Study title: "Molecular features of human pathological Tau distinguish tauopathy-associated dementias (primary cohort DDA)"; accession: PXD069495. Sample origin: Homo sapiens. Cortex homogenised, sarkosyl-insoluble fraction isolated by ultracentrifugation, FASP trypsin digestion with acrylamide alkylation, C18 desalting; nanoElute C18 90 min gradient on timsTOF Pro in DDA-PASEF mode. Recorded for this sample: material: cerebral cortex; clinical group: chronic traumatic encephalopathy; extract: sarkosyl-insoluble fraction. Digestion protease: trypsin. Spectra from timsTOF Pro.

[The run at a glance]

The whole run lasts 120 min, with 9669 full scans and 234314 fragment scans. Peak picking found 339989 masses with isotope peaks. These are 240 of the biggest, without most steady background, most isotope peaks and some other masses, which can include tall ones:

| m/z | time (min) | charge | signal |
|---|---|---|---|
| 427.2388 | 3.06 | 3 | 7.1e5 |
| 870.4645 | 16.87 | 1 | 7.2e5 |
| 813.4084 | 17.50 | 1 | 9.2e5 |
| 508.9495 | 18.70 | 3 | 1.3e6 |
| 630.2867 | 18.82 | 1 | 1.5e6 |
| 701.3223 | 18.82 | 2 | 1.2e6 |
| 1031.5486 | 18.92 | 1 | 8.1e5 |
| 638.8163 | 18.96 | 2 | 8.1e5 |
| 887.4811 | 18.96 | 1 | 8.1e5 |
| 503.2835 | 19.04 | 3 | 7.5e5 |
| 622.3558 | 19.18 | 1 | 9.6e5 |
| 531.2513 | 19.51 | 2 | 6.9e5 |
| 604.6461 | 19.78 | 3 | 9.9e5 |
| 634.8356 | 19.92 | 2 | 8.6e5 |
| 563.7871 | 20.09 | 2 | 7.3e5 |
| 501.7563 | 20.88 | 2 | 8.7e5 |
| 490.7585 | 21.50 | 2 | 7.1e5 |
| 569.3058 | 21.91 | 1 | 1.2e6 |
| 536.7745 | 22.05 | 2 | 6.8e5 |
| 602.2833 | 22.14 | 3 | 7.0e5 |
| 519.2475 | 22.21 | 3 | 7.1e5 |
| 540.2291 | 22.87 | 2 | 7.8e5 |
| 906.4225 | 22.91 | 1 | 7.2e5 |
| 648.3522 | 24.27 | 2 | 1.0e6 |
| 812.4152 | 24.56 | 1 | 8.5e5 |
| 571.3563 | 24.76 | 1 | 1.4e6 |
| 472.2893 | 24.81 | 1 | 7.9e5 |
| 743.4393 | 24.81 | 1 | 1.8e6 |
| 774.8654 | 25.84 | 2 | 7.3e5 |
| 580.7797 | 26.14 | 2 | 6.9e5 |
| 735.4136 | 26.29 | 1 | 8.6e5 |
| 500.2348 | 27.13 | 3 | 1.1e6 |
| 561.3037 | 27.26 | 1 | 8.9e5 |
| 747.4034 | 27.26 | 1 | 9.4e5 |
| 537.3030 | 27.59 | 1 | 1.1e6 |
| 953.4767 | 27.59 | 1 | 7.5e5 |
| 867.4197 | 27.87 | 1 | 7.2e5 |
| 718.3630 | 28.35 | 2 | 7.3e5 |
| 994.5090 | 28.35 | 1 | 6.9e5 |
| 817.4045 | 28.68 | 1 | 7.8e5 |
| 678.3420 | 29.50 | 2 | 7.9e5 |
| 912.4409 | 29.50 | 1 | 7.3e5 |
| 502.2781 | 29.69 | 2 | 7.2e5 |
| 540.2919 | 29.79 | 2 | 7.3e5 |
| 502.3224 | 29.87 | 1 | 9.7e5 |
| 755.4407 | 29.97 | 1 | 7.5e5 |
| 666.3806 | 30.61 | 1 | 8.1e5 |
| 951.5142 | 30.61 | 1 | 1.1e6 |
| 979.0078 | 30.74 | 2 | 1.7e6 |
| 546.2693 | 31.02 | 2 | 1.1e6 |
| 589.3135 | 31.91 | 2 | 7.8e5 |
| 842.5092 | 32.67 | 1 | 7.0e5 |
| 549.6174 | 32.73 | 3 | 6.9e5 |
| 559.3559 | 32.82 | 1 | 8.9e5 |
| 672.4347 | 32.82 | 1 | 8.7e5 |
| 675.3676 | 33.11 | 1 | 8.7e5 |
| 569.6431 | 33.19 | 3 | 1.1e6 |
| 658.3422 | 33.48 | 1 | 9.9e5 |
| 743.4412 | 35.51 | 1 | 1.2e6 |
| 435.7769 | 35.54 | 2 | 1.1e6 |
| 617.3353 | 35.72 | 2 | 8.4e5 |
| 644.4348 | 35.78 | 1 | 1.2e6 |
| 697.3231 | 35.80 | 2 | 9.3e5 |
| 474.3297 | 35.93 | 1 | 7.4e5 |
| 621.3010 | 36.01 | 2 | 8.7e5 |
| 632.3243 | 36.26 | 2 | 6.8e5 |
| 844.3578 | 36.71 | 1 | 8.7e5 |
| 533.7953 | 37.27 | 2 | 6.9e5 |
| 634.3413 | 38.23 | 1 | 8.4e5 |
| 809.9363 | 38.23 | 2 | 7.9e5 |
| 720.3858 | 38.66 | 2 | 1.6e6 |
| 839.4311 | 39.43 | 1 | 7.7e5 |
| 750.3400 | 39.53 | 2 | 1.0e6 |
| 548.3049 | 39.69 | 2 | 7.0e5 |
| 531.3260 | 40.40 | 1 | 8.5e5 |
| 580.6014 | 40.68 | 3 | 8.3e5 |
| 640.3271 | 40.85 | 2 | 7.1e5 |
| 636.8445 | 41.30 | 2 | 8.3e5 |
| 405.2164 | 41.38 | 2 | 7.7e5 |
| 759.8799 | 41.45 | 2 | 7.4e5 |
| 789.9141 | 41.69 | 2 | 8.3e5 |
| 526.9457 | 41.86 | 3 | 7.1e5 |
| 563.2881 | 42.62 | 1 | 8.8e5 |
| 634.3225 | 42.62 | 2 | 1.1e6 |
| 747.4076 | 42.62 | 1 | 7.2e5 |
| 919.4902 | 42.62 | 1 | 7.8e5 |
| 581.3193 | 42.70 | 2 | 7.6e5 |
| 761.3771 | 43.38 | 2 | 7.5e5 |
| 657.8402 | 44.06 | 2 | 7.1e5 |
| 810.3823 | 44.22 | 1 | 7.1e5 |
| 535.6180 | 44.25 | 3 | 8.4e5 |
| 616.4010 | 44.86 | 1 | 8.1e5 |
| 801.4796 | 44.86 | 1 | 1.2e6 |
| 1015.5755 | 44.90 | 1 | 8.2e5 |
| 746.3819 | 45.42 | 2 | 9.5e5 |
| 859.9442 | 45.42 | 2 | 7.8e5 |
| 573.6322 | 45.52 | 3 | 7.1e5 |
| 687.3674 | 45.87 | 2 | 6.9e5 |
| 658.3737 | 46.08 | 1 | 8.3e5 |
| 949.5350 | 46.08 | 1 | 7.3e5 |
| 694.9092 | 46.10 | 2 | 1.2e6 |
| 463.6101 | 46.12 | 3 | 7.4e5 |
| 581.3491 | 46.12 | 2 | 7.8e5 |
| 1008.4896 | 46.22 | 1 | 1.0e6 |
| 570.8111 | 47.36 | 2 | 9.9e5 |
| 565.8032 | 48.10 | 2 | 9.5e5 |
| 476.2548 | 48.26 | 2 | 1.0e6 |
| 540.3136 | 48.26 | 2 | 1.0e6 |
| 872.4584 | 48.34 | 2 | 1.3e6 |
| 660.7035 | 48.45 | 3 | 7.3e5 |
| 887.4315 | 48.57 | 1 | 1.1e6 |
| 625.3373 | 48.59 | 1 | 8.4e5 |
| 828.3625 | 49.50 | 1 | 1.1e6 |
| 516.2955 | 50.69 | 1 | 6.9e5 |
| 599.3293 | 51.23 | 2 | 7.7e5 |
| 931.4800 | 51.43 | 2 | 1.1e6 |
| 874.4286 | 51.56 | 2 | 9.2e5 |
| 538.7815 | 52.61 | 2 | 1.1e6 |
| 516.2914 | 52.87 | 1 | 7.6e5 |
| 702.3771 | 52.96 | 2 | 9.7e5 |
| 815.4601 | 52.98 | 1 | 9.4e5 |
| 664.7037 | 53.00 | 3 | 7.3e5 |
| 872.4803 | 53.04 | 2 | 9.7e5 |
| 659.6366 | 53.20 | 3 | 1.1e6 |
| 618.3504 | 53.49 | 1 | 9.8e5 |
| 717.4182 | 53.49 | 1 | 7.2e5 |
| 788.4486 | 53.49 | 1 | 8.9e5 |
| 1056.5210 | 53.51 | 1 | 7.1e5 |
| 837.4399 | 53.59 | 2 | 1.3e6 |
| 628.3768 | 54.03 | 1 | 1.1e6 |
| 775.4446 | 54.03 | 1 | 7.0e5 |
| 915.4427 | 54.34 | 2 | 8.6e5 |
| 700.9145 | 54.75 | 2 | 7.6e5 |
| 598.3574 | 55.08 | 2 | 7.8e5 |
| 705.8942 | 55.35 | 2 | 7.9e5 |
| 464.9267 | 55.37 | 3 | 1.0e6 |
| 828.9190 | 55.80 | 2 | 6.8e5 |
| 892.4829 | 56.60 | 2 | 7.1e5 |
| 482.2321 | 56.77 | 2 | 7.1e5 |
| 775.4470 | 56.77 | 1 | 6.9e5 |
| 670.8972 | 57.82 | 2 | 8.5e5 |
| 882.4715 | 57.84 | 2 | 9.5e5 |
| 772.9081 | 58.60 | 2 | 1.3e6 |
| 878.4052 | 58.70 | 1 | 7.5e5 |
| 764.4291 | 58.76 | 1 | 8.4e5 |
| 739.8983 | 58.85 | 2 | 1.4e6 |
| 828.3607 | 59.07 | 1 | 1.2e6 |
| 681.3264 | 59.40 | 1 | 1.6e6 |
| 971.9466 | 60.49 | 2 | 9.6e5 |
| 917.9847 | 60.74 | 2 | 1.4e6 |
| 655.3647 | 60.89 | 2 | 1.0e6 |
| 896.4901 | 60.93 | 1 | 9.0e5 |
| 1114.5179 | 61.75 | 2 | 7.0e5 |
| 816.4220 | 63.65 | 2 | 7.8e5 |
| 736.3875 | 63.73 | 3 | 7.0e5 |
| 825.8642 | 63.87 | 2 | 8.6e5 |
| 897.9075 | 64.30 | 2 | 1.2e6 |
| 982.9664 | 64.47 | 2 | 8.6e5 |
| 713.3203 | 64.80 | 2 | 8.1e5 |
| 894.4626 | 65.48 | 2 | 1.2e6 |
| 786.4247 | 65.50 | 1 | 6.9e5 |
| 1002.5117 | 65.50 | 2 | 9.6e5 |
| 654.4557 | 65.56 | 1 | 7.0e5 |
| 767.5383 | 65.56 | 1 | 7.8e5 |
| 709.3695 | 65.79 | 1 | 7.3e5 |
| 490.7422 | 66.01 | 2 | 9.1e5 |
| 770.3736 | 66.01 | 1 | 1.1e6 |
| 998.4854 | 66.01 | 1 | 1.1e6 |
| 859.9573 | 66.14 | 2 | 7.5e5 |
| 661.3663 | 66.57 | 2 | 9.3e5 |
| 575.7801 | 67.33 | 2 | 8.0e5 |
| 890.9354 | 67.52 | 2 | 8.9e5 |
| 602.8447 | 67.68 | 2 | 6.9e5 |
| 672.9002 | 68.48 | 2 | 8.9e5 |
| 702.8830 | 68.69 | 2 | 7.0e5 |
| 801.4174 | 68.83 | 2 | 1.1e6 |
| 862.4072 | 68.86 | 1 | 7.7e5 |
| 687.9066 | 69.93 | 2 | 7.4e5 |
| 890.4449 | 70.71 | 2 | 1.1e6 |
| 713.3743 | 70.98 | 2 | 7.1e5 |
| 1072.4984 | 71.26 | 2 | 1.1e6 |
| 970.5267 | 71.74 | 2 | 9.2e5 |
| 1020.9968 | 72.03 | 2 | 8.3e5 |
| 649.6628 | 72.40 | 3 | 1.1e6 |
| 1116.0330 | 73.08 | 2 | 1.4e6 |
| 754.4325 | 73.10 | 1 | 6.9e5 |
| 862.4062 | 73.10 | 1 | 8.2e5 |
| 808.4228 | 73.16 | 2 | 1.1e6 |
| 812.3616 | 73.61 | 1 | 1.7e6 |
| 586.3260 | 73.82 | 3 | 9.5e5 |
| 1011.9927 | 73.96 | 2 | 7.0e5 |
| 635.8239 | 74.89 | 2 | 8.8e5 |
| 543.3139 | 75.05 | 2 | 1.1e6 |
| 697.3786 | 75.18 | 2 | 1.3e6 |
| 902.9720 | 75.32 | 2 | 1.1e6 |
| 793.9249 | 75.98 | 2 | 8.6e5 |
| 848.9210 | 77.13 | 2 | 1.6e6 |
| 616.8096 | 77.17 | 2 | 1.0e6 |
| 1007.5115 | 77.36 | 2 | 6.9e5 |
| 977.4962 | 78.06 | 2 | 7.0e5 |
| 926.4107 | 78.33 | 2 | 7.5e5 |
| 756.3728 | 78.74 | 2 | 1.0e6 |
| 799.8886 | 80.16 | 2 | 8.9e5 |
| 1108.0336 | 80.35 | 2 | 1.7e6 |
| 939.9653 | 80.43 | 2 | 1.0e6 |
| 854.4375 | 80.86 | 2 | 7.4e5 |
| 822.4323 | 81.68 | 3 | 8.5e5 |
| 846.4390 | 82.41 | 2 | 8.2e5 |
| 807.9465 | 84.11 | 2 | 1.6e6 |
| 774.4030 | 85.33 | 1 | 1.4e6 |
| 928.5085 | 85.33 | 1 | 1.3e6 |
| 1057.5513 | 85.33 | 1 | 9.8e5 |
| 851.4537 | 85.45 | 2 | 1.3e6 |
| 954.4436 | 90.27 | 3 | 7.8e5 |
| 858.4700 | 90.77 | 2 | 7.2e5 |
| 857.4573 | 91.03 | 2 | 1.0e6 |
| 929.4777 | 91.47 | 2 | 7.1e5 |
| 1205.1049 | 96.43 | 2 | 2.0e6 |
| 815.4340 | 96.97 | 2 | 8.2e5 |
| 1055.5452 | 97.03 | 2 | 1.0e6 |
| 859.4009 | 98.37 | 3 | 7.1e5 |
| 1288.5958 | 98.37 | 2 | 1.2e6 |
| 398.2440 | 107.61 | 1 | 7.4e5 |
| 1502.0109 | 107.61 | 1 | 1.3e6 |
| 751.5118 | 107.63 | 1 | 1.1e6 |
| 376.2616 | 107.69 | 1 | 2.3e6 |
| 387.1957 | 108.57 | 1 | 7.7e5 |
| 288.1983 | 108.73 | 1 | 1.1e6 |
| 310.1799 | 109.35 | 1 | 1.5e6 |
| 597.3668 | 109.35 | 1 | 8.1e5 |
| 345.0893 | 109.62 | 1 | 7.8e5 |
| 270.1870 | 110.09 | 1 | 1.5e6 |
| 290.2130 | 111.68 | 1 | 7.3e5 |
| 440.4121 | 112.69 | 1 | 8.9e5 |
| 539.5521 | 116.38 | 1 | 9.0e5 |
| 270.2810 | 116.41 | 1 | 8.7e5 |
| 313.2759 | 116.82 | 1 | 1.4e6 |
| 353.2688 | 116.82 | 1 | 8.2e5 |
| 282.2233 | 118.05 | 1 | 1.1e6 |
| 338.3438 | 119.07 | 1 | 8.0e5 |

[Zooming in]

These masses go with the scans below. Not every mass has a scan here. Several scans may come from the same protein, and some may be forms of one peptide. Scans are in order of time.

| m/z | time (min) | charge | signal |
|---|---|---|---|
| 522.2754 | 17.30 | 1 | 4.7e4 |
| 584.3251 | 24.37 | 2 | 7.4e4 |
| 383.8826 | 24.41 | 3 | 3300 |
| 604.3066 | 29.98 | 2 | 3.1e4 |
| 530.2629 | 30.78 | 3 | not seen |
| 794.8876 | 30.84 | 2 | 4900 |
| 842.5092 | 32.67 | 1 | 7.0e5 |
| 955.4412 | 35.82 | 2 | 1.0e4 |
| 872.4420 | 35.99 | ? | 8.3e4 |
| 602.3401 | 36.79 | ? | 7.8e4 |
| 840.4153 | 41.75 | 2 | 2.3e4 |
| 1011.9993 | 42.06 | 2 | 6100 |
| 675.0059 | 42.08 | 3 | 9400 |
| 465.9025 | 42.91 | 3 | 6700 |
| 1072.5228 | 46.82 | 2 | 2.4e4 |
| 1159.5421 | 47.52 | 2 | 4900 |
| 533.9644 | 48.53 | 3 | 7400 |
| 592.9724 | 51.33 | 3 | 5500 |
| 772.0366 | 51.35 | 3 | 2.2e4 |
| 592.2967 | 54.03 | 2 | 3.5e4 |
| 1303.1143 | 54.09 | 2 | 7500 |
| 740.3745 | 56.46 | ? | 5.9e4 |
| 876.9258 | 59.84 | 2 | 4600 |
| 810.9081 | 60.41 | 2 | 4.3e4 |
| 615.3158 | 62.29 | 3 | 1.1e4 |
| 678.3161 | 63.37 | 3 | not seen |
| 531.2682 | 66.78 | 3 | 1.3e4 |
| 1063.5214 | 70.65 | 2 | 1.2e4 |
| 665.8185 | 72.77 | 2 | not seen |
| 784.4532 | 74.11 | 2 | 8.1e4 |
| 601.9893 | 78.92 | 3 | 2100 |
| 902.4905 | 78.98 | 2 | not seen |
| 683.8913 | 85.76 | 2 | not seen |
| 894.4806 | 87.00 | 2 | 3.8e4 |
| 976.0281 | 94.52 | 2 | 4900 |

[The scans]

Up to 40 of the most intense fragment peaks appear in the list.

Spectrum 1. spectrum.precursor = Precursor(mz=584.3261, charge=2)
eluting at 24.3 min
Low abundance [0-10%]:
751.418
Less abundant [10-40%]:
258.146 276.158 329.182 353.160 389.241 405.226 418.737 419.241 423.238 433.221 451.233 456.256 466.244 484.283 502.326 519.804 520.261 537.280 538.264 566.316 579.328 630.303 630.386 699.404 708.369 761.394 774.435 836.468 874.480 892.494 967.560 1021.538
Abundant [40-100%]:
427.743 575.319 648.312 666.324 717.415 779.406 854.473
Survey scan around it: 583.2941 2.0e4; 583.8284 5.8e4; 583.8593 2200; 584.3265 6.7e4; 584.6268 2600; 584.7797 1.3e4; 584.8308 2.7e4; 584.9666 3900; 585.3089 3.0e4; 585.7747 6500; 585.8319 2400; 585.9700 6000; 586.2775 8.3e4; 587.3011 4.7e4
Matches:
* EAIHSQLLEK - 0.99
From: Prefoldin subunit 1 (PFDN1, O60925)
What each peak is: y2-H2O+ at 258.146; y2+ at 276.158; SQL internal at 329.182; HSQ internal at 353.160; y3+ at 389.241; y7-H2O++ at 418.737; y7-H2O++ isotope at 419.241; a4+ at 423.238; y7++ at 427.743; b4-H2O+ at 433.221; b4+ at 451.233; IHSQ internal at 466.244; y8++ at 484.283; y4+ at 502.326; y9++ at 519.804; b5+ at 538.264; precursor-H2O++ at 575.319; y5+ at 630.386; b6-H2O+ at 648.312; b6+ at 666.324; y6-H2O+ at 699.404; y6+ at 717.415; a7+ at 751.418; b7-H2O+ at 761.394; b7+ at 779.406; y7-H2O+ at 836.468; y7+ at 854.473; b8-H2O+ at 874.480; b8+ at 892.494; y8+ at 967.560; b9+ at 1021.538

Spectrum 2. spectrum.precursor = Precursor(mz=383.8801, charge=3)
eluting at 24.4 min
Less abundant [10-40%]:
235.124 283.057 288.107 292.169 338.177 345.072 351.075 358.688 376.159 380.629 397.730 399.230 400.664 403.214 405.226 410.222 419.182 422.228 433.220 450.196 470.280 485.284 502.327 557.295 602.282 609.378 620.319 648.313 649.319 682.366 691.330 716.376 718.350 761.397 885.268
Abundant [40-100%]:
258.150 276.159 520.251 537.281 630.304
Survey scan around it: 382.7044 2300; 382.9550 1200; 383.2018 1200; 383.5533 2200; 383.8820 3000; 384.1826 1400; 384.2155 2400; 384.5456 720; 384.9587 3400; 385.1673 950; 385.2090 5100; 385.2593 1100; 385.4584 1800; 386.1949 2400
Matches:
* (pyro)-EAIHSQLLEK - 0.50
From: Prefoldin subunit 1 (PFDN1, O60925), if the peptide is right
What each peak is: y2+ at 276.159; a4+ at 405.226; b4+ at 433.220; y4+ at 502.327; b5+ at 520.251; a6+ at 620.319; b6-H2O+ at 630.304; b6+ at 648.313; b7+ at 761.397

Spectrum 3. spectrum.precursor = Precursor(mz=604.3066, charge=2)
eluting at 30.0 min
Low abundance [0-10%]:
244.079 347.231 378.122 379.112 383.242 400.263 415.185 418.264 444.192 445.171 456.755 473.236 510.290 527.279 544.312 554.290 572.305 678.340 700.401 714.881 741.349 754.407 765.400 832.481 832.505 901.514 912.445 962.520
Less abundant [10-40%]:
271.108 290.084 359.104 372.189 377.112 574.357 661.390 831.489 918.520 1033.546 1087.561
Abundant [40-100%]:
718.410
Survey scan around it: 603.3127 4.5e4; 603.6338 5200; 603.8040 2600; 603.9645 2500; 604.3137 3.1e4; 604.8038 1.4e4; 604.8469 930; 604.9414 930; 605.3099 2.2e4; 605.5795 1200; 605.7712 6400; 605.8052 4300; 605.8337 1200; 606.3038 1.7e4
Matches:
* C(pam)DSLGSGVATVK - 0.99
From: Reticulon-3 (RTN3, O95197)
What each peak is: b2+ at 290.084; y3+ at 347.231; b3-H2O+ at 359.104; b3+ at 377.112; y4-H2O+ at 400.263; y4+ at 418.264; y6+ at 574.357; y7+ at 661.390; y8-H2O+ at 700.401; y8+ at 718.410; y9+ at 831.489; y10-NH3+ at 901.514; y10+ at 918.520; y11+ at 1033.546

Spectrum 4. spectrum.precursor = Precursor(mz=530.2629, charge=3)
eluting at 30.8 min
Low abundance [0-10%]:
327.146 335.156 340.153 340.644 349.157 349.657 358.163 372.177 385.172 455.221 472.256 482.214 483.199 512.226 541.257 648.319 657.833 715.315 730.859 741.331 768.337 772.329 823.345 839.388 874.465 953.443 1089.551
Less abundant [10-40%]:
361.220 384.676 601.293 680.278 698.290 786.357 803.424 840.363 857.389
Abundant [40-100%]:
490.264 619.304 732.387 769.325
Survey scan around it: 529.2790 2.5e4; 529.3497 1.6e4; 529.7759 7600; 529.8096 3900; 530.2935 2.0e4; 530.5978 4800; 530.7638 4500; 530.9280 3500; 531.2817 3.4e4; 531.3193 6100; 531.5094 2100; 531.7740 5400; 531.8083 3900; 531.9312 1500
Matches:
* QFSHTNAALEEVSR - 0.99
From: Reticulon-3 (RTN3, O95197)
What each peak is: b6-H2O++ at 349.157; b6++ at 358.163; y3+ at 361.220; LEE internal at 372.177; b7-H2O++ at 384.676; b7-NH3++ at 385.172; y4-H2O+ at 472.256; b4-H2O+ at 482.214; b4-NH3+ at 483.199; y4+ at 490.264; b10-H2O++ at 541.257; y5-H2O+ at 601.293; y5+ at 619.304; y12-H2O++ at 648.319; b6-NH3+ at 698.290; b6+ at 715.315; y13++ at 730.859; y6+ at 732.387; b7-H2O+ at 768.337; b7-NH3+ at 769.325; b7+ at 786.357; y7+ at 803.424; b8-H2O+ at 839.388; b8-NH3+ at 840.363; b8+ at 857.389; y8+ at 874.465; b9-NH3+ at 953.443; y10+ at 1089.551

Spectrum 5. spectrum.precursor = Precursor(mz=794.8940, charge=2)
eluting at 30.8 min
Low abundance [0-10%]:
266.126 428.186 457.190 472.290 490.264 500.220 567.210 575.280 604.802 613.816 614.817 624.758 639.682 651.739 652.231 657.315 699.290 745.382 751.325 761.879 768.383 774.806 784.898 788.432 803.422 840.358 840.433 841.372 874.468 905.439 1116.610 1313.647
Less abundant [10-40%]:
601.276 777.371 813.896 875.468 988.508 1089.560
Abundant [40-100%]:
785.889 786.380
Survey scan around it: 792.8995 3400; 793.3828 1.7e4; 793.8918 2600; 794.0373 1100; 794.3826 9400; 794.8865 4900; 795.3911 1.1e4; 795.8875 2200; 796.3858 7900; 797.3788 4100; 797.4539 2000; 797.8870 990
Same neutral mass as scan 4, at another charge and at about the same time. Recurring here: that scan's y4+, y7+, y8+ and y10+.
Matches:
* QFSHTNAALEEVSR - 0.99
From: Reticulon-3 (RTN3, O95197)
What each peak is: y4+ at 490.264; b4+ at 500.220; b5+ at 601.276; y11-H2O++ at 604.802; y11++ at 613.816; precursor-H2O++ at 785.889; precursor-NH3++ at 786.380; y7+ at 803.422; b8-NH3+ at 840.358; y8+ at 874.468; y9+ at 988.508; y10+ at 1089.560; y12+ at 1313.647

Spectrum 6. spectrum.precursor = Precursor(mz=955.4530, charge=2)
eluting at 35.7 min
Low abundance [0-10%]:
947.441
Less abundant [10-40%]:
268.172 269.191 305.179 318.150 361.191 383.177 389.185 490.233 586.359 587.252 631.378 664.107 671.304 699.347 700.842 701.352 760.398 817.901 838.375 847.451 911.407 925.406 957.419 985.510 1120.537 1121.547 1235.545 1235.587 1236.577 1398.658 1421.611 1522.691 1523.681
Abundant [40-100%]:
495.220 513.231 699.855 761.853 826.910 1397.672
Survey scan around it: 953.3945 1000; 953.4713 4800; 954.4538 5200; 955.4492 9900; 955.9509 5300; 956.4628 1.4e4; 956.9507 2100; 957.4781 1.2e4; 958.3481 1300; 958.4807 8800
Matches:
* GAEPSAPGGGGSPGAC(pam)PALGTK - 0.90
From: Reticulon-3 (RTN3, O95197)
What each peak is: y3+ at 305.179; b6-H2O+ at 495.220; b6+ at 513.231; y6+ at 586.359; y16++ at 699.347; y16++ isotope at 699.855; y7+ at 760.398; y19-H2O++ at 817.901; y19++ at 826.910; b11+ at 838.375; b12+ at 925.406; y10+ at 985.510; y16+ at 1397.672; b17+ at 1421.611

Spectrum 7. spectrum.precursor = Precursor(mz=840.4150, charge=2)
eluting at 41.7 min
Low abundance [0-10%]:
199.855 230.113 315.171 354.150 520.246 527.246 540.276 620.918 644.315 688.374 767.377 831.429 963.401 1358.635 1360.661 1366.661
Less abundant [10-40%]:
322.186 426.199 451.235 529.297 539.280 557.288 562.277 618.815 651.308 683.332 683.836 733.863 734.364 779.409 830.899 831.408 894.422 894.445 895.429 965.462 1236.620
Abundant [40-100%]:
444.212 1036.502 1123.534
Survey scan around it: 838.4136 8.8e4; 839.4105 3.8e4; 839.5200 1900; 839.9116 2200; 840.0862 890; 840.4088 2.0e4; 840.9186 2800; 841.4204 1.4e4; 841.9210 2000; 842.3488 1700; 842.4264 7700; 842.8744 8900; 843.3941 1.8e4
Matches:
* GGVTEISAADKAEEFR - 0.99
From: Xaa-Pro aminopeptidase 1 (XPNPEP1, Q9NQW7)
What each peak is: SAA internal at 230.113; b4+ at 315.171; y2+ at 322.186; b5-H2O+ at 426.199; b5+ at 444.212; y3+ at 451.235; a6+ at 529.297; b6-H2O+ at 539.280; b6+ at 557.288; y10++ at 562.277; y11++ at 618.815; b7+ at 644.315; y5+ at 651.308; y12++ at 683.332; y13++ at 733.863; y13++ isotope at 734.364; y6+ at 779.409; precursor-H2O++ at 831.408; y7+ at 894.422; y8+ at 965.462; y9+ at 1036.502; y10+ at 1123.534; y11+ at 1236.620; b14+ at 1358.635

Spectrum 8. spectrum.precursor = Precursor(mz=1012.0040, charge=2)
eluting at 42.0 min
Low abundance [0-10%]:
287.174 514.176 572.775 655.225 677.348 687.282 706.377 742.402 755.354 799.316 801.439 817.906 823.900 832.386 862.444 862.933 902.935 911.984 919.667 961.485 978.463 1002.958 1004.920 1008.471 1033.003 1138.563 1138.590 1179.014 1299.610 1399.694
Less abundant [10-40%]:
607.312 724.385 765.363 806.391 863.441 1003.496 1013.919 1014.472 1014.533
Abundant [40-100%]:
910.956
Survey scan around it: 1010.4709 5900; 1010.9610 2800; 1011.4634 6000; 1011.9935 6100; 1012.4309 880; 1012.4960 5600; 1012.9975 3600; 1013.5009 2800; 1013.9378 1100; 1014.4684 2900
Matches:
* TTPPVEVLHENESGGSEIK - 0.90
From: Reticulon-3 (RTN3, O95197)
What each peak is: b6-H2O+ at 607.312; y7+ at 677.348; b7-H2O+ at 706.377; b7+ at 724.385; y14-H2O++ at 755.354; b15-H2O++ at 765.363; y8+ at 806.391; y16++ at 862.444; y17++ at 910.956; y18++ at 961.485; precursor-NH3++ at 1003.496; y12+ at 1299.610

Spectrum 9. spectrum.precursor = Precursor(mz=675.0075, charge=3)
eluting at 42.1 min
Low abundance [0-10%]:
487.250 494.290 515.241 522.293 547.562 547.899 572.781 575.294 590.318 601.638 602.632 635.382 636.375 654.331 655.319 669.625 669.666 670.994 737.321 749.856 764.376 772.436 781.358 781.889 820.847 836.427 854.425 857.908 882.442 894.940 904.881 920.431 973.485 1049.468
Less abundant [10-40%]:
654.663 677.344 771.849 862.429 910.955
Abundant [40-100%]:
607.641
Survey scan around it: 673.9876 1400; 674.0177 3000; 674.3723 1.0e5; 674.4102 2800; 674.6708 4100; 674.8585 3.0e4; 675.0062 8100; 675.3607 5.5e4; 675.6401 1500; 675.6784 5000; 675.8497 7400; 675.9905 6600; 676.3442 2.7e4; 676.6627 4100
The same neutral mass as scan 8, at another charge and at about the same time. Recurring here: that scan's y7+, y16++ and y17++.
Matches:
* TTPPVEVLHENESGGSEIK - 0.90
From: Reticulon-3 (RTN3, O95197)
What each peak is: PPVEV internal at 522.293; y6+ at 590.318; y17+++ at 607.641; y7+ at 677.344; y14++ at 764.376; y16++ at 862.429; y17++ at 910.955; y9+ at 920.431; y10+ at 1049.468

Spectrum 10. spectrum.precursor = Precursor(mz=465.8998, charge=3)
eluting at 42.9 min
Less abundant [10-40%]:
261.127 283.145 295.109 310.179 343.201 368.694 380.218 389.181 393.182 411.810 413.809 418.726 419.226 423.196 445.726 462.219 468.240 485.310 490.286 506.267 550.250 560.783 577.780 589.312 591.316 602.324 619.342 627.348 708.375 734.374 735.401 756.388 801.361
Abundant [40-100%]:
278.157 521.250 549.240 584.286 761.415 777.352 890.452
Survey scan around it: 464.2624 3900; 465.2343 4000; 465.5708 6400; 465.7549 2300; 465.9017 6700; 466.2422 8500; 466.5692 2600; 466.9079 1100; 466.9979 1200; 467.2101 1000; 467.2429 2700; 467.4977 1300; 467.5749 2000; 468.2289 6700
Matches:
* (pyro)-EGKDHLDLLDMK - 0.60
From: Reticulon-3 (RTN3, O95197), if the peptide is right
What each peak is: y2-NH3+ at 261.127; y2+ at 278.157; y5++ at 310.179; b7++ at 389.181; y3+ at 393.182; b8++ at 445.726; y4+ at 506.267; a5+ at 521.250; b5+ at 549.240; y5-NH3+ at 602.324; y5+ at 619.342; y6+ at 734.374; b7+ at 777.352; b8+ at 890.452

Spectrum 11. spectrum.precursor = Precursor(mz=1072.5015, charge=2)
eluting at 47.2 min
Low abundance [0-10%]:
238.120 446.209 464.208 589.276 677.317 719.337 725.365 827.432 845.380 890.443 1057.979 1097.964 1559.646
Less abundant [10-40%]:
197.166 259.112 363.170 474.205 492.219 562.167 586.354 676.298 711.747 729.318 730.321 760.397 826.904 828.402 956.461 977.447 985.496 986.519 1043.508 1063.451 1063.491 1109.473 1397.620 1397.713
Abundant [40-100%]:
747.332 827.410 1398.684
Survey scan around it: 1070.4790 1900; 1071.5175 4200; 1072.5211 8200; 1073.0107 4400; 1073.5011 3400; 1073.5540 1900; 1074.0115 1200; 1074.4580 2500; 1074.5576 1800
Against scan 6, this peptide measures about 234.10 Da heavier. Recurring here: that scan's y6+, y7+, y10+ and y19++. Shifted by that mass: that scan's b6+ to 747.332 (b8+ here).
Matches:
* SFGAEPSAPGGGGSPGAC(pam)PALGTK - 0.90
From: Reticulon-3 (RTN3, O95197)
What each peak is: b4+ at 363.170; b5-H2O+ at 474.205; y6+ at 586.354; b7+ at 676.298; a8+ at 719.337; b8-H2O+ at 729.318; b8+ at 747.332; y7+ at 760.397; y19++ at 826.904; y19++ isotope at 827.410; y10+ at 985.496; precursor-H2O++ at 1063.491

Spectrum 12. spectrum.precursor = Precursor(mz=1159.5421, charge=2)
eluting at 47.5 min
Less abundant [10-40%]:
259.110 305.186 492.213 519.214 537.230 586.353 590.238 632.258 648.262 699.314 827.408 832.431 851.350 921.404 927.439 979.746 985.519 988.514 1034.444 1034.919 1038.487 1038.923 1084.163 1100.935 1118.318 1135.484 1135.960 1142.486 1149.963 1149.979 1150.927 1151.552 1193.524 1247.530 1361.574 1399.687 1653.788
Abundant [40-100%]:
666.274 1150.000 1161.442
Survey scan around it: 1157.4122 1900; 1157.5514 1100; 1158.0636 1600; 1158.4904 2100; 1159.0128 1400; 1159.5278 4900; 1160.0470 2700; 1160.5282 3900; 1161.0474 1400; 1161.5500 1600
Against scan 11, the neutral mass is about 174.08 Da heavier. Shared peaks include that scan's y6+ and y10+. Shifted by that mass: that scan's b8+ to 921.404 (b10+ here).
Matches:
* SSSFGAEPSAPGGGGSPGAC(pam)PALGTK - 0.60
From: Reticulon-3 (RTN3, O95197), if the peptide is right
What each peak is: y3+ at 305.186; b6-H2O+ at 519.214; b6+ at 537.230; y6+ at 586.353; b7-H2O+ at 648.262; b7+ at 666.274; b10+ at 921.404; y10+ at 985.519

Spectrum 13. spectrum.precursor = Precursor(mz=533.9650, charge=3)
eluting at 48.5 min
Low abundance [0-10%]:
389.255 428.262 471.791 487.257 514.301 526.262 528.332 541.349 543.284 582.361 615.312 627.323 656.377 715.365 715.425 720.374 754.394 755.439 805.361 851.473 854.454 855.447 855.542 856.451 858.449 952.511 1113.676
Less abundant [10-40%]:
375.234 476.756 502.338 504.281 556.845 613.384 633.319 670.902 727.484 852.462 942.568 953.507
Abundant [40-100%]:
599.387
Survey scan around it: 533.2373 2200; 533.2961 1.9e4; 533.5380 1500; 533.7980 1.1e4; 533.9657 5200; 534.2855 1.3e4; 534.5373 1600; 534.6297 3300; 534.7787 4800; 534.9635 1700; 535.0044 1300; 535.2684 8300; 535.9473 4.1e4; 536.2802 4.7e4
Matches:
* N(deam)GSDLGISQKPITIR - 0.85
* NGSDLGISQKPITIR picked at isotope +1 - 0.05
A deamidated peptide is hard to tell from a heavier isotope of the unmodified one.
From: Reticulon-3 (RTN3, O95197)
What each peak is, taking the likeliest candidate: y3+ at 389.255; y8++ at 471.791; y4+ at 502.338; y9++ at 528.332; y10++ at 556.845; y5-NH3+ at 582.361; y5+ at 599.387; y11++ at 613.384; y12++ at 670.902; y6+ at 727.484; y7+ at 855.542; y8+ at 942.568

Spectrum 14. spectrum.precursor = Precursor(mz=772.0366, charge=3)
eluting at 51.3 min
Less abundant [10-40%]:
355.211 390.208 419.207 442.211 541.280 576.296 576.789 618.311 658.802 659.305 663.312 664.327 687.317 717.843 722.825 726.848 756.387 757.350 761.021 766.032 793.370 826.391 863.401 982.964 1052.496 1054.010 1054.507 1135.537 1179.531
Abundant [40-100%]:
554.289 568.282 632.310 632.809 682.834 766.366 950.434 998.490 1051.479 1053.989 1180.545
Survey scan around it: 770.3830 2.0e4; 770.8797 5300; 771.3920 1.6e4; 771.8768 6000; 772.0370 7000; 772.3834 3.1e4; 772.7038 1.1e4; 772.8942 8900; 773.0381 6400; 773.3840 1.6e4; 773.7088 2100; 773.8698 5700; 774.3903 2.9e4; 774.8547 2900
Matches:
* QPYAVS(-h2o)ELAGHQTSAESWGTGR - 0.45
* QPYAVSE(-h2o)LAGHQTSAESWGTGR - 0.35
Positional isomers that this scan does not fully resolve.
From: Large ribosomal subunit protein uL4 (RPL4, P36578)
What each peak is, taking the likeliest candidate: y4+ at 390.208; b4-H2O+ at 442.211; b5-H2O+ at 541.280; b11++ at 568.282; y5+ at 576.296; b12++ at 632.310; y12++ at 658.802; y12++ isotope at 659.305; y6+ at 663.312; b13++ at 682.834; y13++ at 687.317; b14-NH3++ at 717.843; y14++ at 722.825; b7+ at 757.350; precursor-H2O+++ at 766.032; precursor-NH3+++ at 766.366; b16++ at 826.391; y8+ at 863.401; y9+ at 950.434; b10+ at 998.490; y10+ at 1051.479; b11+ at 1135.537; y11+ at 1179.531

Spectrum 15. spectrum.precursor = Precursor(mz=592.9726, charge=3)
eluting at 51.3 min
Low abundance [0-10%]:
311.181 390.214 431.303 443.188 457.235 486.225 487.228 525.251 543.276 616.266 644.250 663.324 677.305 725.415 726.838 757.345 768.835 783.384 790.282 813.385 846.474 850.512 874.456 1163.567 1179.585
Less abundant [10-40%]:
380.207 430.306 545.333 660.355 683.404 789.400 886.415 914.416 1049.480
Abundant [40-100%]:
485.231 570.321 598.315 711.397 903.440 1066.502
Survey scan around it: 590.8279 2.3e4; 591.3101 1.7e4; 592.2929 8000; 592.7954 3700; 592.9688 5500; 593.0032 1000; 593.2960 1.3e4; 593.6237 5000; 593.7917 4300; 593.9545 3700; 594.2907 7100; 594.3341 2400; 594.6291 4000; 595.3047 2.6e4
Matches:
* RGPC(pam)IIYNEDN(deam)GIIK - 0.98
From: Large ribosomal subunit protein uL4 (RPL4, P36578)
What each peak is: b3+ at 311.181; y4+ at 430.306; a4+ at 457.235; b4+ at 485.231; y9-NH3++ at 525.251; y5+ at 545.333; a5+ at 570.321; b5+ at 598.315; y6+ at 660.355; a6+ at 683.404; b6+ at 711.397; y7+ at 789.400; b7+ at 874.456; y8-NH3+ at 886.415; y8+ at 903.440; y9-NH3+ at 1049.480; y9+ at 1066.502; y10+ at 1179.585

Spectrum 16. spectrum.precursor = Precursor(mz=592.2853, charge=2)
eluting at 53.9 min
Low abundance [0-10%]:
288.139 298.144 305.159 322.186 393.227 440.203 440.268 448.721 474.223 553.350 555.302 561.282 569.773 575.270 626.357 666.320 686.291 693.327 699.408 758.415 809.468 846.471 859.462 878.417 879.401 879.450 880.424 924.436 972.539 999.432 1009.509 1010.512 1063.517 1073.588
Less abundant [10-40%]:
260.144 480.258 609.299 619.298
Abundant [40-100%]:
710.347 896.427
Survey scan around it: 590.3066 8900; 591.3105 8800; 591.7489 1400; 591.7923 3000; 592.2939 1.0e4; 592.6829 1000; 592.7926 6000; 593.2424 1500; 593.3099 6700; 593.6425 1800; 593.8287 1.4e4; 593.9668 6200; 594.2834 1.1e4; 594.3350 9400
Matches:
* C(pam)IWTESAFR - 0.99
From: Large ribosomal subunit protein uL4 (RPL4, P36578)
What each peak is: a2+ at 260.144; b2+ at 288.139; y5++ at 305.159; y2+ at 322.186; y3+ at 393.227; y7-NH3++ at 440.203; y7++ at 448.721; b3+ at 474.223; y4+ at 480.258; b4+ at 575.270; y5+ at 609.299; b5-H2O+ at 686.291; y6-NH3+ at 693.327; y6+ at 710.347; y7-H2O+ at 878.417; y7-NH3+ at 879.401; y7+ at 896.427; y8+ at 1009.509; y8+ isotope at 1010.512

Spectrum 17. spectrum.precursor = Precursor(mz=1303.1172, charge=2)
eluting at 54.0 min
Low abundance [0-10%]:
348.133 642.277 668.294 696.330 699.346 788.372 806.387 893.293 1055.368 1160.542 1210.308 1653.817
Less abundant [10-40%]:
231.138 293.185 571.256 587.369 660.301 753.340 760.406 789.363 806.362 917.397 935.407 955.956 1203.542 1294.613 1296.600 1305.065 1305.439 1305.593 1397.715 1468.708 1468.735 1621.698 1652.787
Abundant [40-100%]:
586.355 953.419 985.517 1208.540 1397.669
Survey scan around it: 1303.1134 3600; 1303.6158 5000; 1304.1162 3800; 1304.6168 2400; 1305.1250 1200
Against scan 11, this peptide measures about 461.23 Da heavier. The peaks in common include that scan's y6+, y7+ and y10+. Shifted by that mass: scan 11's b8+ to 1208.540 (b13+ here).
Matches:
* SISSSSFGAEPSAPGGGGSPGAC(pam)PALGTK - 0.90
From: Reticulon-3 (RTN3, O95197)
What each peak is: y2-NH3+ at 231.138; y6+ at 586.355; b7+ at 696.330; y16++ at 699.346; b8+ at 753.340; y7+ at 760.406; b9-H2O+ at 806.362; b10-H2O+ at 935.407; b10+ at 953.419; y10+ at 985.517; b13+ at 1208.540; precursor-NH3++ at 1294.613; b14+ at 1305.593; y16+ at 1397.669; y17+ at 1468.708; y19+ at 1652.787

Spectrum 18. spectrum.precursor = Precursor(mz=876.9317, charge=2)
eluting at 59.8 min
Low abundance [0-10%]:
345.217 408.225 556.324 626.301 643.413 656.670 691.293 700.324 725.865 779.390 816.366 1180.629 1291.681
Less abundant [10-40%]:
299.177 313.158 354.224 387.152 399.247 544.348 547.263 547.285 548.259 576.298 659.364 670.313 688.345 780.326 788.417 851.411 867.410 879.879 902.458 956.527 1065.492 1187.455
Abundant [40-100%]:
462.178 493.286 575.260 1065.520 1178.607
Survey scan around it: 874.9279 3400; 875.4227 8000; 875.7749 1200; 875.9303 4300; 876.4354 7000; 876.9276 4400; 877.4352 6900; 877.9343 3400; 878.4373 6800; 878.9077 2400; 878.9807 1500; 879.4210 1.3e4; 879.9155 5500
Matches:
* RGPC(triox)IIYNEDNGIIK - 0.85
From: Large ribosomal subunit protein uL4 (RPL4, P36578)
What each peak is: b4+ at 462.178; y5+ at 544.348; a5+ at 547.263; b5+ at 575.260; b6+ at 688.345; y7+ at 788.417; b7+ at 851.411; y8+ at 902.458; y9+ at 1065.520; y10+ at 1178.607; y11+ at 1291.681

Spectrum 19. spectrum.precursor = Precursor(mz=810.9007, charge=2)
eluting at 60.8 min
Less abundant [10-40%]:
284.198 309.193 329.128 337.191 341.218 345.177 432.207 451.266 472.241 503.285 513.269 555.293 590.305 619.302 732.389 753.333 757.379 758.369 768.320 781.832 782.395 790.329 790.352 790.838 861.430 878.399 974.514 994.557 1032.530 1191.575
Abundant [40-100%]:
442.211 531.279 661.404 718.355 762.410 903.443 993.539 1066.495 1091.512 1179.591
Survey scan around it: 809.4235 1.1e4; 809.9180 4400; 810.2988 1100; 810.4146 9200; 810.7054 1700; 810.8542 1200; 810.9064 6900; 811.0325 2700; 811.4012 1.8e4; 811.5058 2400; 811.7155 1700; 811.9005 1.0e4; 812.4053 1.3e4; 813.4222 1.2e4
Compared with scan 15, this peptide measures about 156.11 Da lighter. Shared peaks include that scan's y8+, y9+ and y10+. Moved by the same mass: that scan's b4+ to 329.128 (b3+ here), b5+ to 442.211 (b4+ here), b6+ to 555.293 (b5+ here), b7+ to 718.355 (b6+ here).
Matches:
* GPC(pam)IIYNEDN(deam)GIIK - 0.50
* GPC(pam)IIYN(deam)EDNGIIK - 0.10
Positional isomers that this scan does not fully resolve.
From: Large ribosomal subunit protein uL4 (RPL4, P36578), if the peptide is right
What each peak is, taking the likeliest candidate: GII internal at 284.198; b3+ at 329.128; b4+ at 442.211; b5+ at 555.293; y10++ at 590.305; b6+ at 718.355; y13++ at 782.395; y8+ at 903.443; y9+ at 1066.495; y10+ at 1179.591

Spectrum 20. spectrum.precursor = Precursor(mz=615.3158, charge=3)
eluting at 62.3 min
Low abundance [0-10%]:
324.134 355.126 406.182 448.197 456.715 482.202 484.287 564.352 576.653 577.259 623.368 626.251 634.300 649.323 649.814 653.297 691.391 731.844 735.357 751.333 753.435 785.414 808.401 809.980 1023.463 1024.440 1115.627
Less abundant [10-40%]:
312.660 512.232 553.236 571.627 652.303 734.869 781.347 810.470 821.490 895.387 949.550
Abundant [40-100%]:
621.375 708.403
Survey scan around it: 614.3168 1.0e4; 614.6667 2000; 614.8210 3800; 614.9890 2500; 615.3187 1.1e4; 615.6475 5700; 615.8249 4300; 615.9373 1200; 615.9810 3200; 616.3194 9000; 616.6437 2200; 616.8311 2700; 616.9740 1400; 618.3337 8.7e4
Matches:
* ADHSAAVENQLSGYLLR - 0.99
From: FERM, ARHGEF and pleckstrin domain-containing protein 2 (FARP2, O94887)
What each peak is: b3+ at 324.134; b9++ at 448.197; b5+ at 482.202; b10++ at 512.232; b6+ at 553.236; y4+ at 564.352; y5+ at 621.375; b7-H2O+ at 634.300; b7+ at 652.303; y6+ at 708.403; b8+ at 781.347; y7+ at 821.490; b9+ at 895.387; y8+ at 949.550; b10+ at 1023.463

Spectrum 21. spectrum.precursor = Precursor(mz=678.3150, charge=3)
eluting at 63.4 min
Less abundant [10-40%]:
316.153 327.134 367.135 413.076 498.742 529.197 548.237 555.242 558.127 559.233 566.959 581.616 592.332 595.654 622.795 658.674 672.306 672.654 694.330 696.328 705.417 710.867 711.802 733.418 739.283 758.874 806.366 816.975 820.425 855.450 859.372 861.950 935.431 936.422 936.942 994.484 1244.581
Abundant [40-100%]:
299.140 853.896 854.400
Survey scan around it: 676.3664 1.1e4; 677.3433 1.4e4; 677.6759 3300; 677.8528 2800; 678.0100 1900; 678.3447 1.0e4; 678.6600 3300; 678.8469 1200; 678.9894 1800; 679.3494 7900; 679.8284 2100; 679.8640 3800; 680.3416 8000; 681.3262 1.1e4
Matches:
* YYSDLFSYC(pam)DIESTKK - 0.99
From: RalBP1-associated Eps domain-containing protein 1 (REPS1, Q96D71)
What each peak is: a2+ at 299.140; SDL internal at 316.153; b2+ at 327.134; b4+ at 529.197; y5+ at 592.332; y10++ at 622.795; precursor-H2O+++ at 672.306; y11++ at 696.328; y6+ at 705.417; y14++ at 853.896; y14++ isotope at 854.400; y15++ at 935.431; y8+ at 994.484; y10+ at 1244.581

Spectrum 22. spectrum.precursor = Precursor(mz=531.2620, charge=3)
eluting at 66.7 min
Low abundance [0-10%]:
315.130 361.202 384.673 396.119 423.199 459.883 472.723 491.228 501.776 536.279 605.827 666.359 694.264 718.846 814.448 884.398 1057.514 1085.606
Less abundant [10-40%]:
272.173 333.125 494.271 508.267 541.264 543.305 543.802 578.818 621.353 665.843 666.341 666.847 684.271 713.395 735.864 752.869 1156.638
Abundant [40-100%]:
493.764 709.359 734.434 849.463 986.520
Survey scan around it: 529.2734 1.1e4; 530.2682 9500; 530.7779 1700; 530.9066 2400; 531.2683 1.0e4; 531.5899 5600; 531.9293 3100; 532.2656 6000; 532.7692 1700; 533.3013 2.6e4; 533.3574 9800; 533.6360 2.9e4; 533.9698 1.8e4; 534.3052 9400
Matches:
* SSSC(pam)AVHDLIFWR - 0.99
From: a variant or close relative of Reticulon-3 (RTN3, O95197)
What each peak is: SC(pam)A internal at 333.125; y2+ at 361.202; AVHD internal at 423.199; y7++ at 493.764; y3+ at 508.267; y8++ at 543.305; y8++ isotope at 543.802; y9++ at 578.818; y4+ at 621.353; y10++ at 665.843; y10++ isotope at 666.341; y10++ 2nd isotope at 666.847; y11++ at 709.359; y5+ at 734.434; y12++ at 752.869; y6+ at 849.463; y7+ at 986.520; y8+ at 1085.606; y9+ at 1156.638

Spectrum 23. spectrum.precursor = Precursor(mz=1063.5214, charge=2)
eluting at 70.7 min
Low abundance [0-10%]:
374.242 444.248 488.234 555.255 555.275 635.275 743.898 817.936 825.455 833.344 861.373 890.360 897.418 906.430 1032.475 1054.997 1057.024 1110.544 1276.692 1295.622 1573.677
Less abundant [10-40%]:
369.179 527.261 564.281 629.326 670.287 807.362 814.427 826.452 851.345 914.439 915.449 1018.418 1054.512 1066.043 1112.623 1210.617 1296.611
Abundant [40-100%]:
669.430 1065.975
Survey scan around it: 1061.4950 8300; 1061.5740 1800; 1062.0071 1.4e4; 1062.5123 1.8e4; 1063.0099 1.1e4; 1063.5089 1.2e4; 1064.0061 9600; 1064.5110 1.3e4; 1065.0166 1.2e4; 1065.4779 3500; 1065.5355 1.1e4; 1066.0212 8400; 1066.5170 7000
Matches:
* TTGLDM(ox)SEYNSEIPVVNLK - 0.90
From: Reticulon-3 (RTN3, O95197)
What each peak is: y3+ at 374.242; b5+ at 488.234; b6+ at 635.275; y6+ at 669.430; b8-H2O+ at 833.344; b8+ at 851.345; precursor-H2O++ at 1054.512; precursor-NH3++ at 1054.997; y10+ at 1112.623
Further peaks fit a co-eluting peptide: APEAWDYGQGFVNEEM(ox)IR/2 at m/z 1064.47, with b4+ at 369.179; b5+ at 555.255; y4+ at 564.281; b6+ at 670.287; y6+ at 807.362; y7+ at 906.430

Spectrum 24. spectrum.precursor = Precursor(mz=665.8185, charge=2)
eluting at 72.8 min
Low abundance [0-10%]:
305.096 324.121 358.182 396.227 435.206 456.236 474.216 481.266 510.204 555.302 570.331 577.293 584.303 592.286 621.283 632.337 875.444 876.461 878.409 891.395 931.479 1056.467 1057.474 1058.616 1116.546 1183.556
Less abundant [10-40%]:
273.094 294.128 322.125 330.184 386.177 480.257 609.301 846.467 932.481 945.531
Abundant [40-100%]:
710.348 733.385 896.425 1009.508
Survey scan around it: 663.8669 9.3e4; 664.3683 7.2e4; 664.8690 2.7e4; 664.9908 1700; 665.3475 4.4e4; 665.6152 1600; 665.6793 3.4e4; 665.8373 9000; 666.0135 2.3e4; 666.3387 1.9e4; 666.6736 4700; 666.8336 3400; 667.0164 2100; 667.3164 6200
Relative to scan 16, this peptide measures about 147.07 Da heavier. Recurring here: scan 16's y4+, y5+, y6+, y7+ and y8+. Shifted by that mass: scan 16's b2+ to 435.206 (b3+ here), b3+ to 621.283 (b4+ here).
Matches:
* FC(pam)IWTESAFR - 0.99
From: Large ribosomal subunit protein uL4 (RPL4, P36578)
What each peak is: a2+ at 294.128; b2+ at 322.125; b3+ at 435.206; C(pam)IW internal at 474.216; y4+ at 480.257; y9++ at 592.286; y5+ at 609.301; b4+ at 621.283; y6+ at 710.348; y7-H2O+ at 878.409; y7+ at 896.425; y8+ at 1009.508; y9+ at 1183.556

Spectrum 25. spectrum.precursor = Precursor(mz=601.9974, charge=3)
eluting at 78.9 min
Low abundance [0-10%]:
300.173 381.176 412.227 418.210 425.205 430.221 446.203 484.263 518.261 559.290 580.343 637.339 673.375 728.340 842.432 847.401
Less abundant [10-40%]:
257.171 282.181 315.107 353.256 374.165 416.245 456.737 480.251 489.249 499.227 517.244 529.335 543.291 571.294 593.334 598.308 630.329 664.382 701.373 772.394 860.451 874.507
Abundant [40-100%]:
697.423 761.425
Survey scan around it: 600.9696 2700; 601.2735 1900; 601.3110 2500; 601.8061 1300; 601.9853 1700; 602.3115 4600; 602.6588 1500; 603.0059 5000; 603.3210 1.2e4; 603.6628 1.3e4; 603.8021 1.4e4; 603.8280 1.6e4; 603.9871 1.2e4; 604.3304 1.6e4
Matches:
* AIC(pam)SALAASALPALVM(ox)SK - 0.99
From: Large ribosomal subunit protein uL4 (RPL4, P36578)
What each peak is: ALP internal at 282.181; y3+ at 381.176; a4+ at 418.210; b4+ at 446.203; y4+ at 480.251; a5+ at 489.249; b5-H2O+ at 499.227; b5+ at 517.244; y5-CH4SO+ at 529.335; y5+ at 593.334; b6+ at 630.329; a7+ at 673.375; y7-CH4SO+ at 697.423; b7+ at 701.373; y7+ at 761.425; b8+ at 772.394; y8+ at 874.507

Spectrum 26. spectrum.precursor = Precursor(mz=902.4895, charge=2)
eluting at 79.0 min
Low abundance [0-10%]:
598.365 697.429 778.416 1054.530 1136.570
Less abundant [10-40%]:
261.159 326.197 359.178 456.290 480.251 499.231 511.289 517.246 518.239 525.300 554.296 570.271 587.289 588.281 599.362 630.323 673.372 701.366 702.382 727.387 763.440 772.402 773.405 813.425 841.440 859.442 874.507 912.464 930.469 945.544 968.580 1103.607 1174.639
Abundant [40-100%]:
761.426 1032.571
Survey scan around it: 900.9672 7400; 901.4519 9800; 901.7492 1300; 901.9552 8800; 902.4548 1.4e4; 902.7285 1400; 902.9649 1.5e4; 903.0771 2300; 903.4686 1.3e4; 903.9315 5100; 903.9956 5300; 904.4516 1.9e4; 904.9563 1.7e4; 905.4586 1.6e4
Same neutral mass as scan 25, in a different charge state and at about the same time. Recurring here: scan 25's b5+, b6+, b7+, b8+, y4+, y7+ and y8+.
Matches:
* AIC(pam)SALAASALPALVM(ox)SK - 0.98
From: Large ribosomal subunit protein uL4 (RPL4, P36578)
What each peak is: b3+ at 359.178; y4+ at 480.251; b5-H2O+ at 499.231; b5+ at 517.246; b6+ at 630.323; a7+ at 673.372; y7-CH4SO+ at 697.429; b7+ at 701.366; y7+ at 761.426; b8+ at 772.402; b9-H2O+ at 841.440; b9+ at 859.442; y8+ at 874.507; b10-H2O+ at 912.464; b10+ at 930.469; y9+ at 945.544; y10-CH4SO+ at 968.580; y10+ at 1032.571; y11+ at 1103.607; y12+ at 1174.639

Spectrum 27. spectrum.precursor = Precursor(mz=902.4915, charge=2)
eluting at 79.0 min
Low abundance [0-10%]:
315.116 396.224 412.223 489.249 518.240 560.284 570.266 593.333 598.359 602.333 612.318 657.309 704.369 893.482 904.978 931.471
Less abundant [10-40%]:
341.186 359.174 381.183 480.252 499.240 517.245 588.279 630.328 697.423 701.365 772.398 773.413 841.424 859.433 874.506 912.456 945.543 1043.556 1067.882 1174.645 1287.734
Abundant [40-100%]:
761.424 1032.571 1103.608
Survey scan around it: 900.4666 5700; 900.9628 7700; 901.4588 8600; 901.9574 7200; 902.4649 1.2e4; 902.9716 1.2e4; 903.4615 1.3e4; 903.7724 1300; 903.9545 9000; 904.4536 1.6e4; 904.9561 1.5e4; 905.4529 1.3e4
Same neutral mass as scan 25, at another charge and at about the same time. The peaks in common include that scan's b6+, b7+, b8+, y3+, y4+, y5+, y7+ and y8+.
Matches:
* AIC(pam)SALAASALPALVM(ox)SK - 0.99
From: Large ribosomal subunit protein uL4 (RPL4, P36578)
What each peak is: b3+ at 359.174; y3+ at 381.183; y4+ at 480.252; a5+ at 489.249; b5+ at 517.245; y5+ at 593.333; a6+ at 602.333; b6-H2O+ at 612.318; b6+ at 630.328; y7-CH4SO+ at 697.423; b7+ at 701.365; y7+ at 761.424; b8+ at 772.398; b9-H2O+ at 841.424; b9+ at 859.433; y8+ at 874.506; precursor-H2O++ at 893.482; b10-H2O+ at 912.456; y9+ at 945.543; y10+ at 1032.571; b11+ at 1043.556; y11+ at 1103.608; y12+ at 1174.645; y13+ at 1287.734

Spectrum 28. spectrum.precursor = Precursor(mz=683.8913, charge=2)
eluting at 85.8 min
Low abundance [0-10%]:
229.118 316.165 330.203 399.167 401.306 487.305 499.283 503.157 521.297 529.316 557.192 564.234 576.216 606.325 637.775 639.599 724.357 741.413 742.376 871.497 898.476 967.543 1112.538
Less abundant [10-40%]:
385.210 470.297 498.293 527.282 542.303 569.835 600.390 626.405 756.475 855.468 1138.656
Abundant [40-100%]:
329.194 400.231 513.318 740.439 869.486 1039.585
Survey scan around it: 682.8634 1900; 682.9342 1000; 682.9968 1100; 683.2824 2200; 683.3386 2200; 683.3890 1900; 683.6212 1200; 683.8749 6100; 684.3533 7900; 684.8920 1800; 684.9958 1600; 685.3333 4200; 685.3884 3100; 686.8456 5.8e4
Matches:
* DLVGIENLIAPGR - 0.99
From: FERM, ARHGEF and pleckstrin domain-containing protein 2 (FARP2, O94887)
What each peak is: b2+ at 229.118; y3+ at 329.194; b4+ at 385.210; y4+ at 400.231; a5+ at 470.297; b5+ at 498.293; y5+ at 513.318; y11++ at 569.835; y6+ at 626.405; b7-NH3+ at 724.357; y7+ at 740.439; y8+ at 869.486; b9+ at 967.543; y10+ at 1039.585; y11+ at 1138.656

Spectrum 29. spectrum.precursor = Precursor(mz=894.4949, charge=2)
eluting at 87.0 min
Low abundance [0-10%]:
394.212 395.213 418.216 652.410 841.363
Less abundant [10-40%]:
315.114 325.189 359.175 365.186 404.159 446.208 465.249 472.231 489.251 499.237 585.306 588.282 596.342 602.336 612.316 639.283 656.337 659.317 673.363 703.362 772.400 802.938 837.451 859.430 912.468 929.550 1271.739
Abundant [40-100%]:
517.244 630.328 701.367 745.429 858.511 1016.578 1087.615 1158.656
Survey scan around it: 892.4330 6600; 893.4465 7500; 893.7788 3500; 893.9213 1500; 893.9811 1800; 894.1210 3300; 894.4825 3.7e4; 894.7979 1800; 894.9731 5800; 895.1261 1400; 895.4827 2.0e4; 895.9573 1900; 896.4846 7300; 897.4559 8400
Compared with scan 26, this peptide measures about 15.99 Da lighter. The peaks in common include that scan's b3+, b5+, b6+, b7+, b8+ and b9+. Shifted by that mass: scan 26's y7+ to 745.429, y8+ to 858.511, y9+ to 929.550, y10+ to 1016.578, y11+ to 1087.615.
Matches:
* AIC(pam)SALAASALPALVMSK - 0.99
From: Large ribosomal subunit protein uL4 (RPL4, P36578)
What each peak is: b3+ at 359.175; y3+ at 365.186; b4+ at 446.208; a5+ at 489.251; b5-H2O+ at 499.237; b5+ at 517.244; a6+ at 602.336; b6-H2O+ at 612.316; b6+ at 630.328; b7+ at 701.367; y7+ at 745.429; b8+ at 772.400; y8+ at 858.511; b9+ at 859.430; b10-H2O+ at 912.468; y9+ at 929.550; y10+ at 1016.578; y11+ at 1087.615; y12+ at 1158.656; y13+ at 1271.739

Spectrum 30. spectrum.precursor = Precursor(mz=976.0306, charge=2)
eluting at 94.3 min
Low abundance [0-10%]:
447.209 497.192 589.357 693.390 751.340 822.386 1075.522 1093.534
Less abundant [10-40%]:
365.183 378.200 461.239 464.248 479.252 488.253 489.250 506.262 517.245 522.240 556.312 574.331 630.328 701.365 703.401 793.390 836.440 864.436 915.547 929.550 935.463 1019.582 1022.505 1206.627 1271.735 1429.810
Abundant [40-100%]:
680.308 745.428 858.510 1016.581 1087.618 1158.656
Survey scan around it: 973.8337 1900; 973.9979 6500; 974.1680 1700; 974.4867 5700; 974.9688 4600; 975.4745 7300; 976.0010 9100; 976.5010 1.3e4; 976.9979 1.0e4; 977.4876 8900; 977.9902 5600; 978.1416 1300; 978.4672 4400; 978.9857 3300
Compared with scan 29, this peptide measures about 163.07 Da heavier. The peaks in common include scan 29's y3+, y7+, y8+, y9+, y10+, y11+, y12+ and y13+. Shifted by that mass: that scan's b3+ to 522.240 (b4+ here), b5+ to 680.308 (b6+ here), b6+ to 793.390 (b7+ here), b7+ to 864.436 (b8+ here), b8+ to 935.463 (b9+ here).
Matches:
* YAIC(pam)SALAASALPALVMSK - 0.99
From: Large ribosomal subunit protein uL4 (RPL4, P36578)
What each peak is: y3+ at 365.183; y4+ at 464.248; b4+ at 522.240; b6+ at 680.308; y7+ at 745.428; b7+ at 793.390; a8+ at 836.440; y8+ at 858.510; b8+ at 864.436; y9+ at 929.550; b9+ at 935.463; y10+ at 1016.581; b10+ at 1022.505; b11-H2O+ at 1075.522; y11+ at 1087.618; b11+ at 1093.534; y12+ at 1158.656; b12+ at 1206.627; y13+ at 1271.735; y15+ at 1429.810

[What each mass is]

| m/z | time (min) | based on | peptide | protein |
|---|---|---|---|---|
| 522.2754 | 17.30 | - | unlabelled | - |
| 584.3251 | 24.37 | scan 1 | EAIHSQLLEK | PFDN1 |
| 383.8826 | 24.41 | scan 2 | (pyro)-EAIHSQLLEK (only a guess) | PFDN1, if the peptide is right |
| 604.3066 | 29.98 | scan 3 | C(pam)DSLGSGVATVK | RTN3 |
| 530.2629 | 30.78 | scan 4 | QFSHTNAALEEVSR | RTN3 |
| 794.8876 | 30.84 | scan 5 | QFSHTNAALEEVSR | RTN3 |
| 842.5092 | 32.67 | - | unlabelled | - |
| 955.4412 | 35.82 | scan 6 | GAEPSAPGGGGSPGAC(pam)PALGTK | RTN3 |
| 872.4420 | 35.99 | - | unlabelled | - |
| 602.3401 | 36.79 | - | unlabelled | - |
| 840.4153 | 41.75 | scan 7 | GGVTEISAADKAEEFR | XPNPEP1 |
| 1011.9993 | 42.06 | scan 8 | TTPPVEVLHENESGGSEIK | RTN3 |
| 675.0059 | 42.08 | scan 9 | TTPPVEVLHENESGGSEIK | RTN3 |
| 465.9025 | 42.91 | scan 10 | (pyro)-EGKDHLDLLDMK (uncertain) | RTN3, if the peptide is right |
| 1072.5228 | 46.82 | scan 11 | SFGAEPSAPGGGGSPGAC(pam)PALGTK | RTN3 |
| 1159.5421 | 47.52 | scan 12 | SSSFGAEPSAPGGGGSPGAC(pam)PALGTK (uncertain) | RTN3, if the peptide is right |
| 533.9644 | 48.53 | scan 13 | N(deam)GSDLGISQKPITIR | RTN3 |
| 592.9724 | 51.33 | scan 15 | RGPC(pam)IIYNEDN(deam)GIIK | RPL4 |
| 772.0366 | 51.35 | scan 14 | QPYAVS(-h2o)ELAGHQTSAESWGTGR (site uncertain) | RPL4 |
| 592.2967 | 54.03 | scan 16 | C(pam)IWTESAFR | RPL4 |
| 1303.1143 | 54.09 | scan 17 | SISSSSFGAEPSAPGGGGSPGAC(pam)PALGTK | RTN3 |
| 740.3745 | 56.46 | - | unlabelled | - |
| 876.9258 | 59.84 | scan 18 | RGPC(triox)IIYNEDNGIIK | RPL4 |
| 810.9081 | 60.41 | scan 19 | GPC(pam)IIYNEDN(deam)GIIK (uncertain) | RPL4, if the peptide is right |
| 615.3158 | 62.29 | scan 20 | ADHSAAVENQLSGYLLR | FARP2 |
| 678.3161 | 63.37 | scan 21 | YYSDLFSYC(pam)DIESTKK | REPS1 |
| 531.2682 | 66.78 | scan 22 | SSSC(pam)AVHDLIFWR | a variant or close relative of RTN3 |
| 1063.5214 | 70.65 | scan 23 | TTGLDM(ox)SEYNSEIPVVNLK | RTN3 |
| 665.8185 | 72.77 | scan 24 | FC(pam)IWTESAFR | RPL4 |
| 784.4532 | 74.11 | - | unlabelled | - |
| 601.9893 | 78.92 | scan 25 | AIC(pam)SALAASALPALVM(ox)SK | RPL4 |
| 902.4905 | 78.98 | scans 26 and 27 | AIC(pam)SALAASALPALVM(ox)SK | RPL4 |
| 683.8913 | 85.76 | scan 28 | DLVGIENLIAPGR | FARP2 |
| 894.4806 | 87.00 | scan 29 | AIC(pam)SALAASALPALVMSK | RPL4 |
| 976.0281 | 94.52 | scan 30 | YAIC(pam)SALAASALPALVMSK | RPL4 |

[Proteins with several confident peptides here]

- Scans 3, 4, 5, 6, 8, 9, 11, 13, 17, 22 and 23: 9 peptides of Reticulon-3 (RTN3, O95197) or of its close relatives. Scans 10 and 12 may belong here too.
- Scans 14, 15, 16, 18, 24, 25, 26, 27, 29 and 30: 6 peptides of Large ribosomal subunit protein uL4 (RPL4, P36578). These scans cover residues 50-71, 122-140, 205-219 and 249-258 of its 427 residues. Scan 19 may belong here too.
- Scans 20 and 28: 2 peptides of FERM, ARHGEF and pleckstrin domain-containing protein 2 (FARP2, O94887). These scans cover residues 742-754 and 922-938 of its 1054 residues.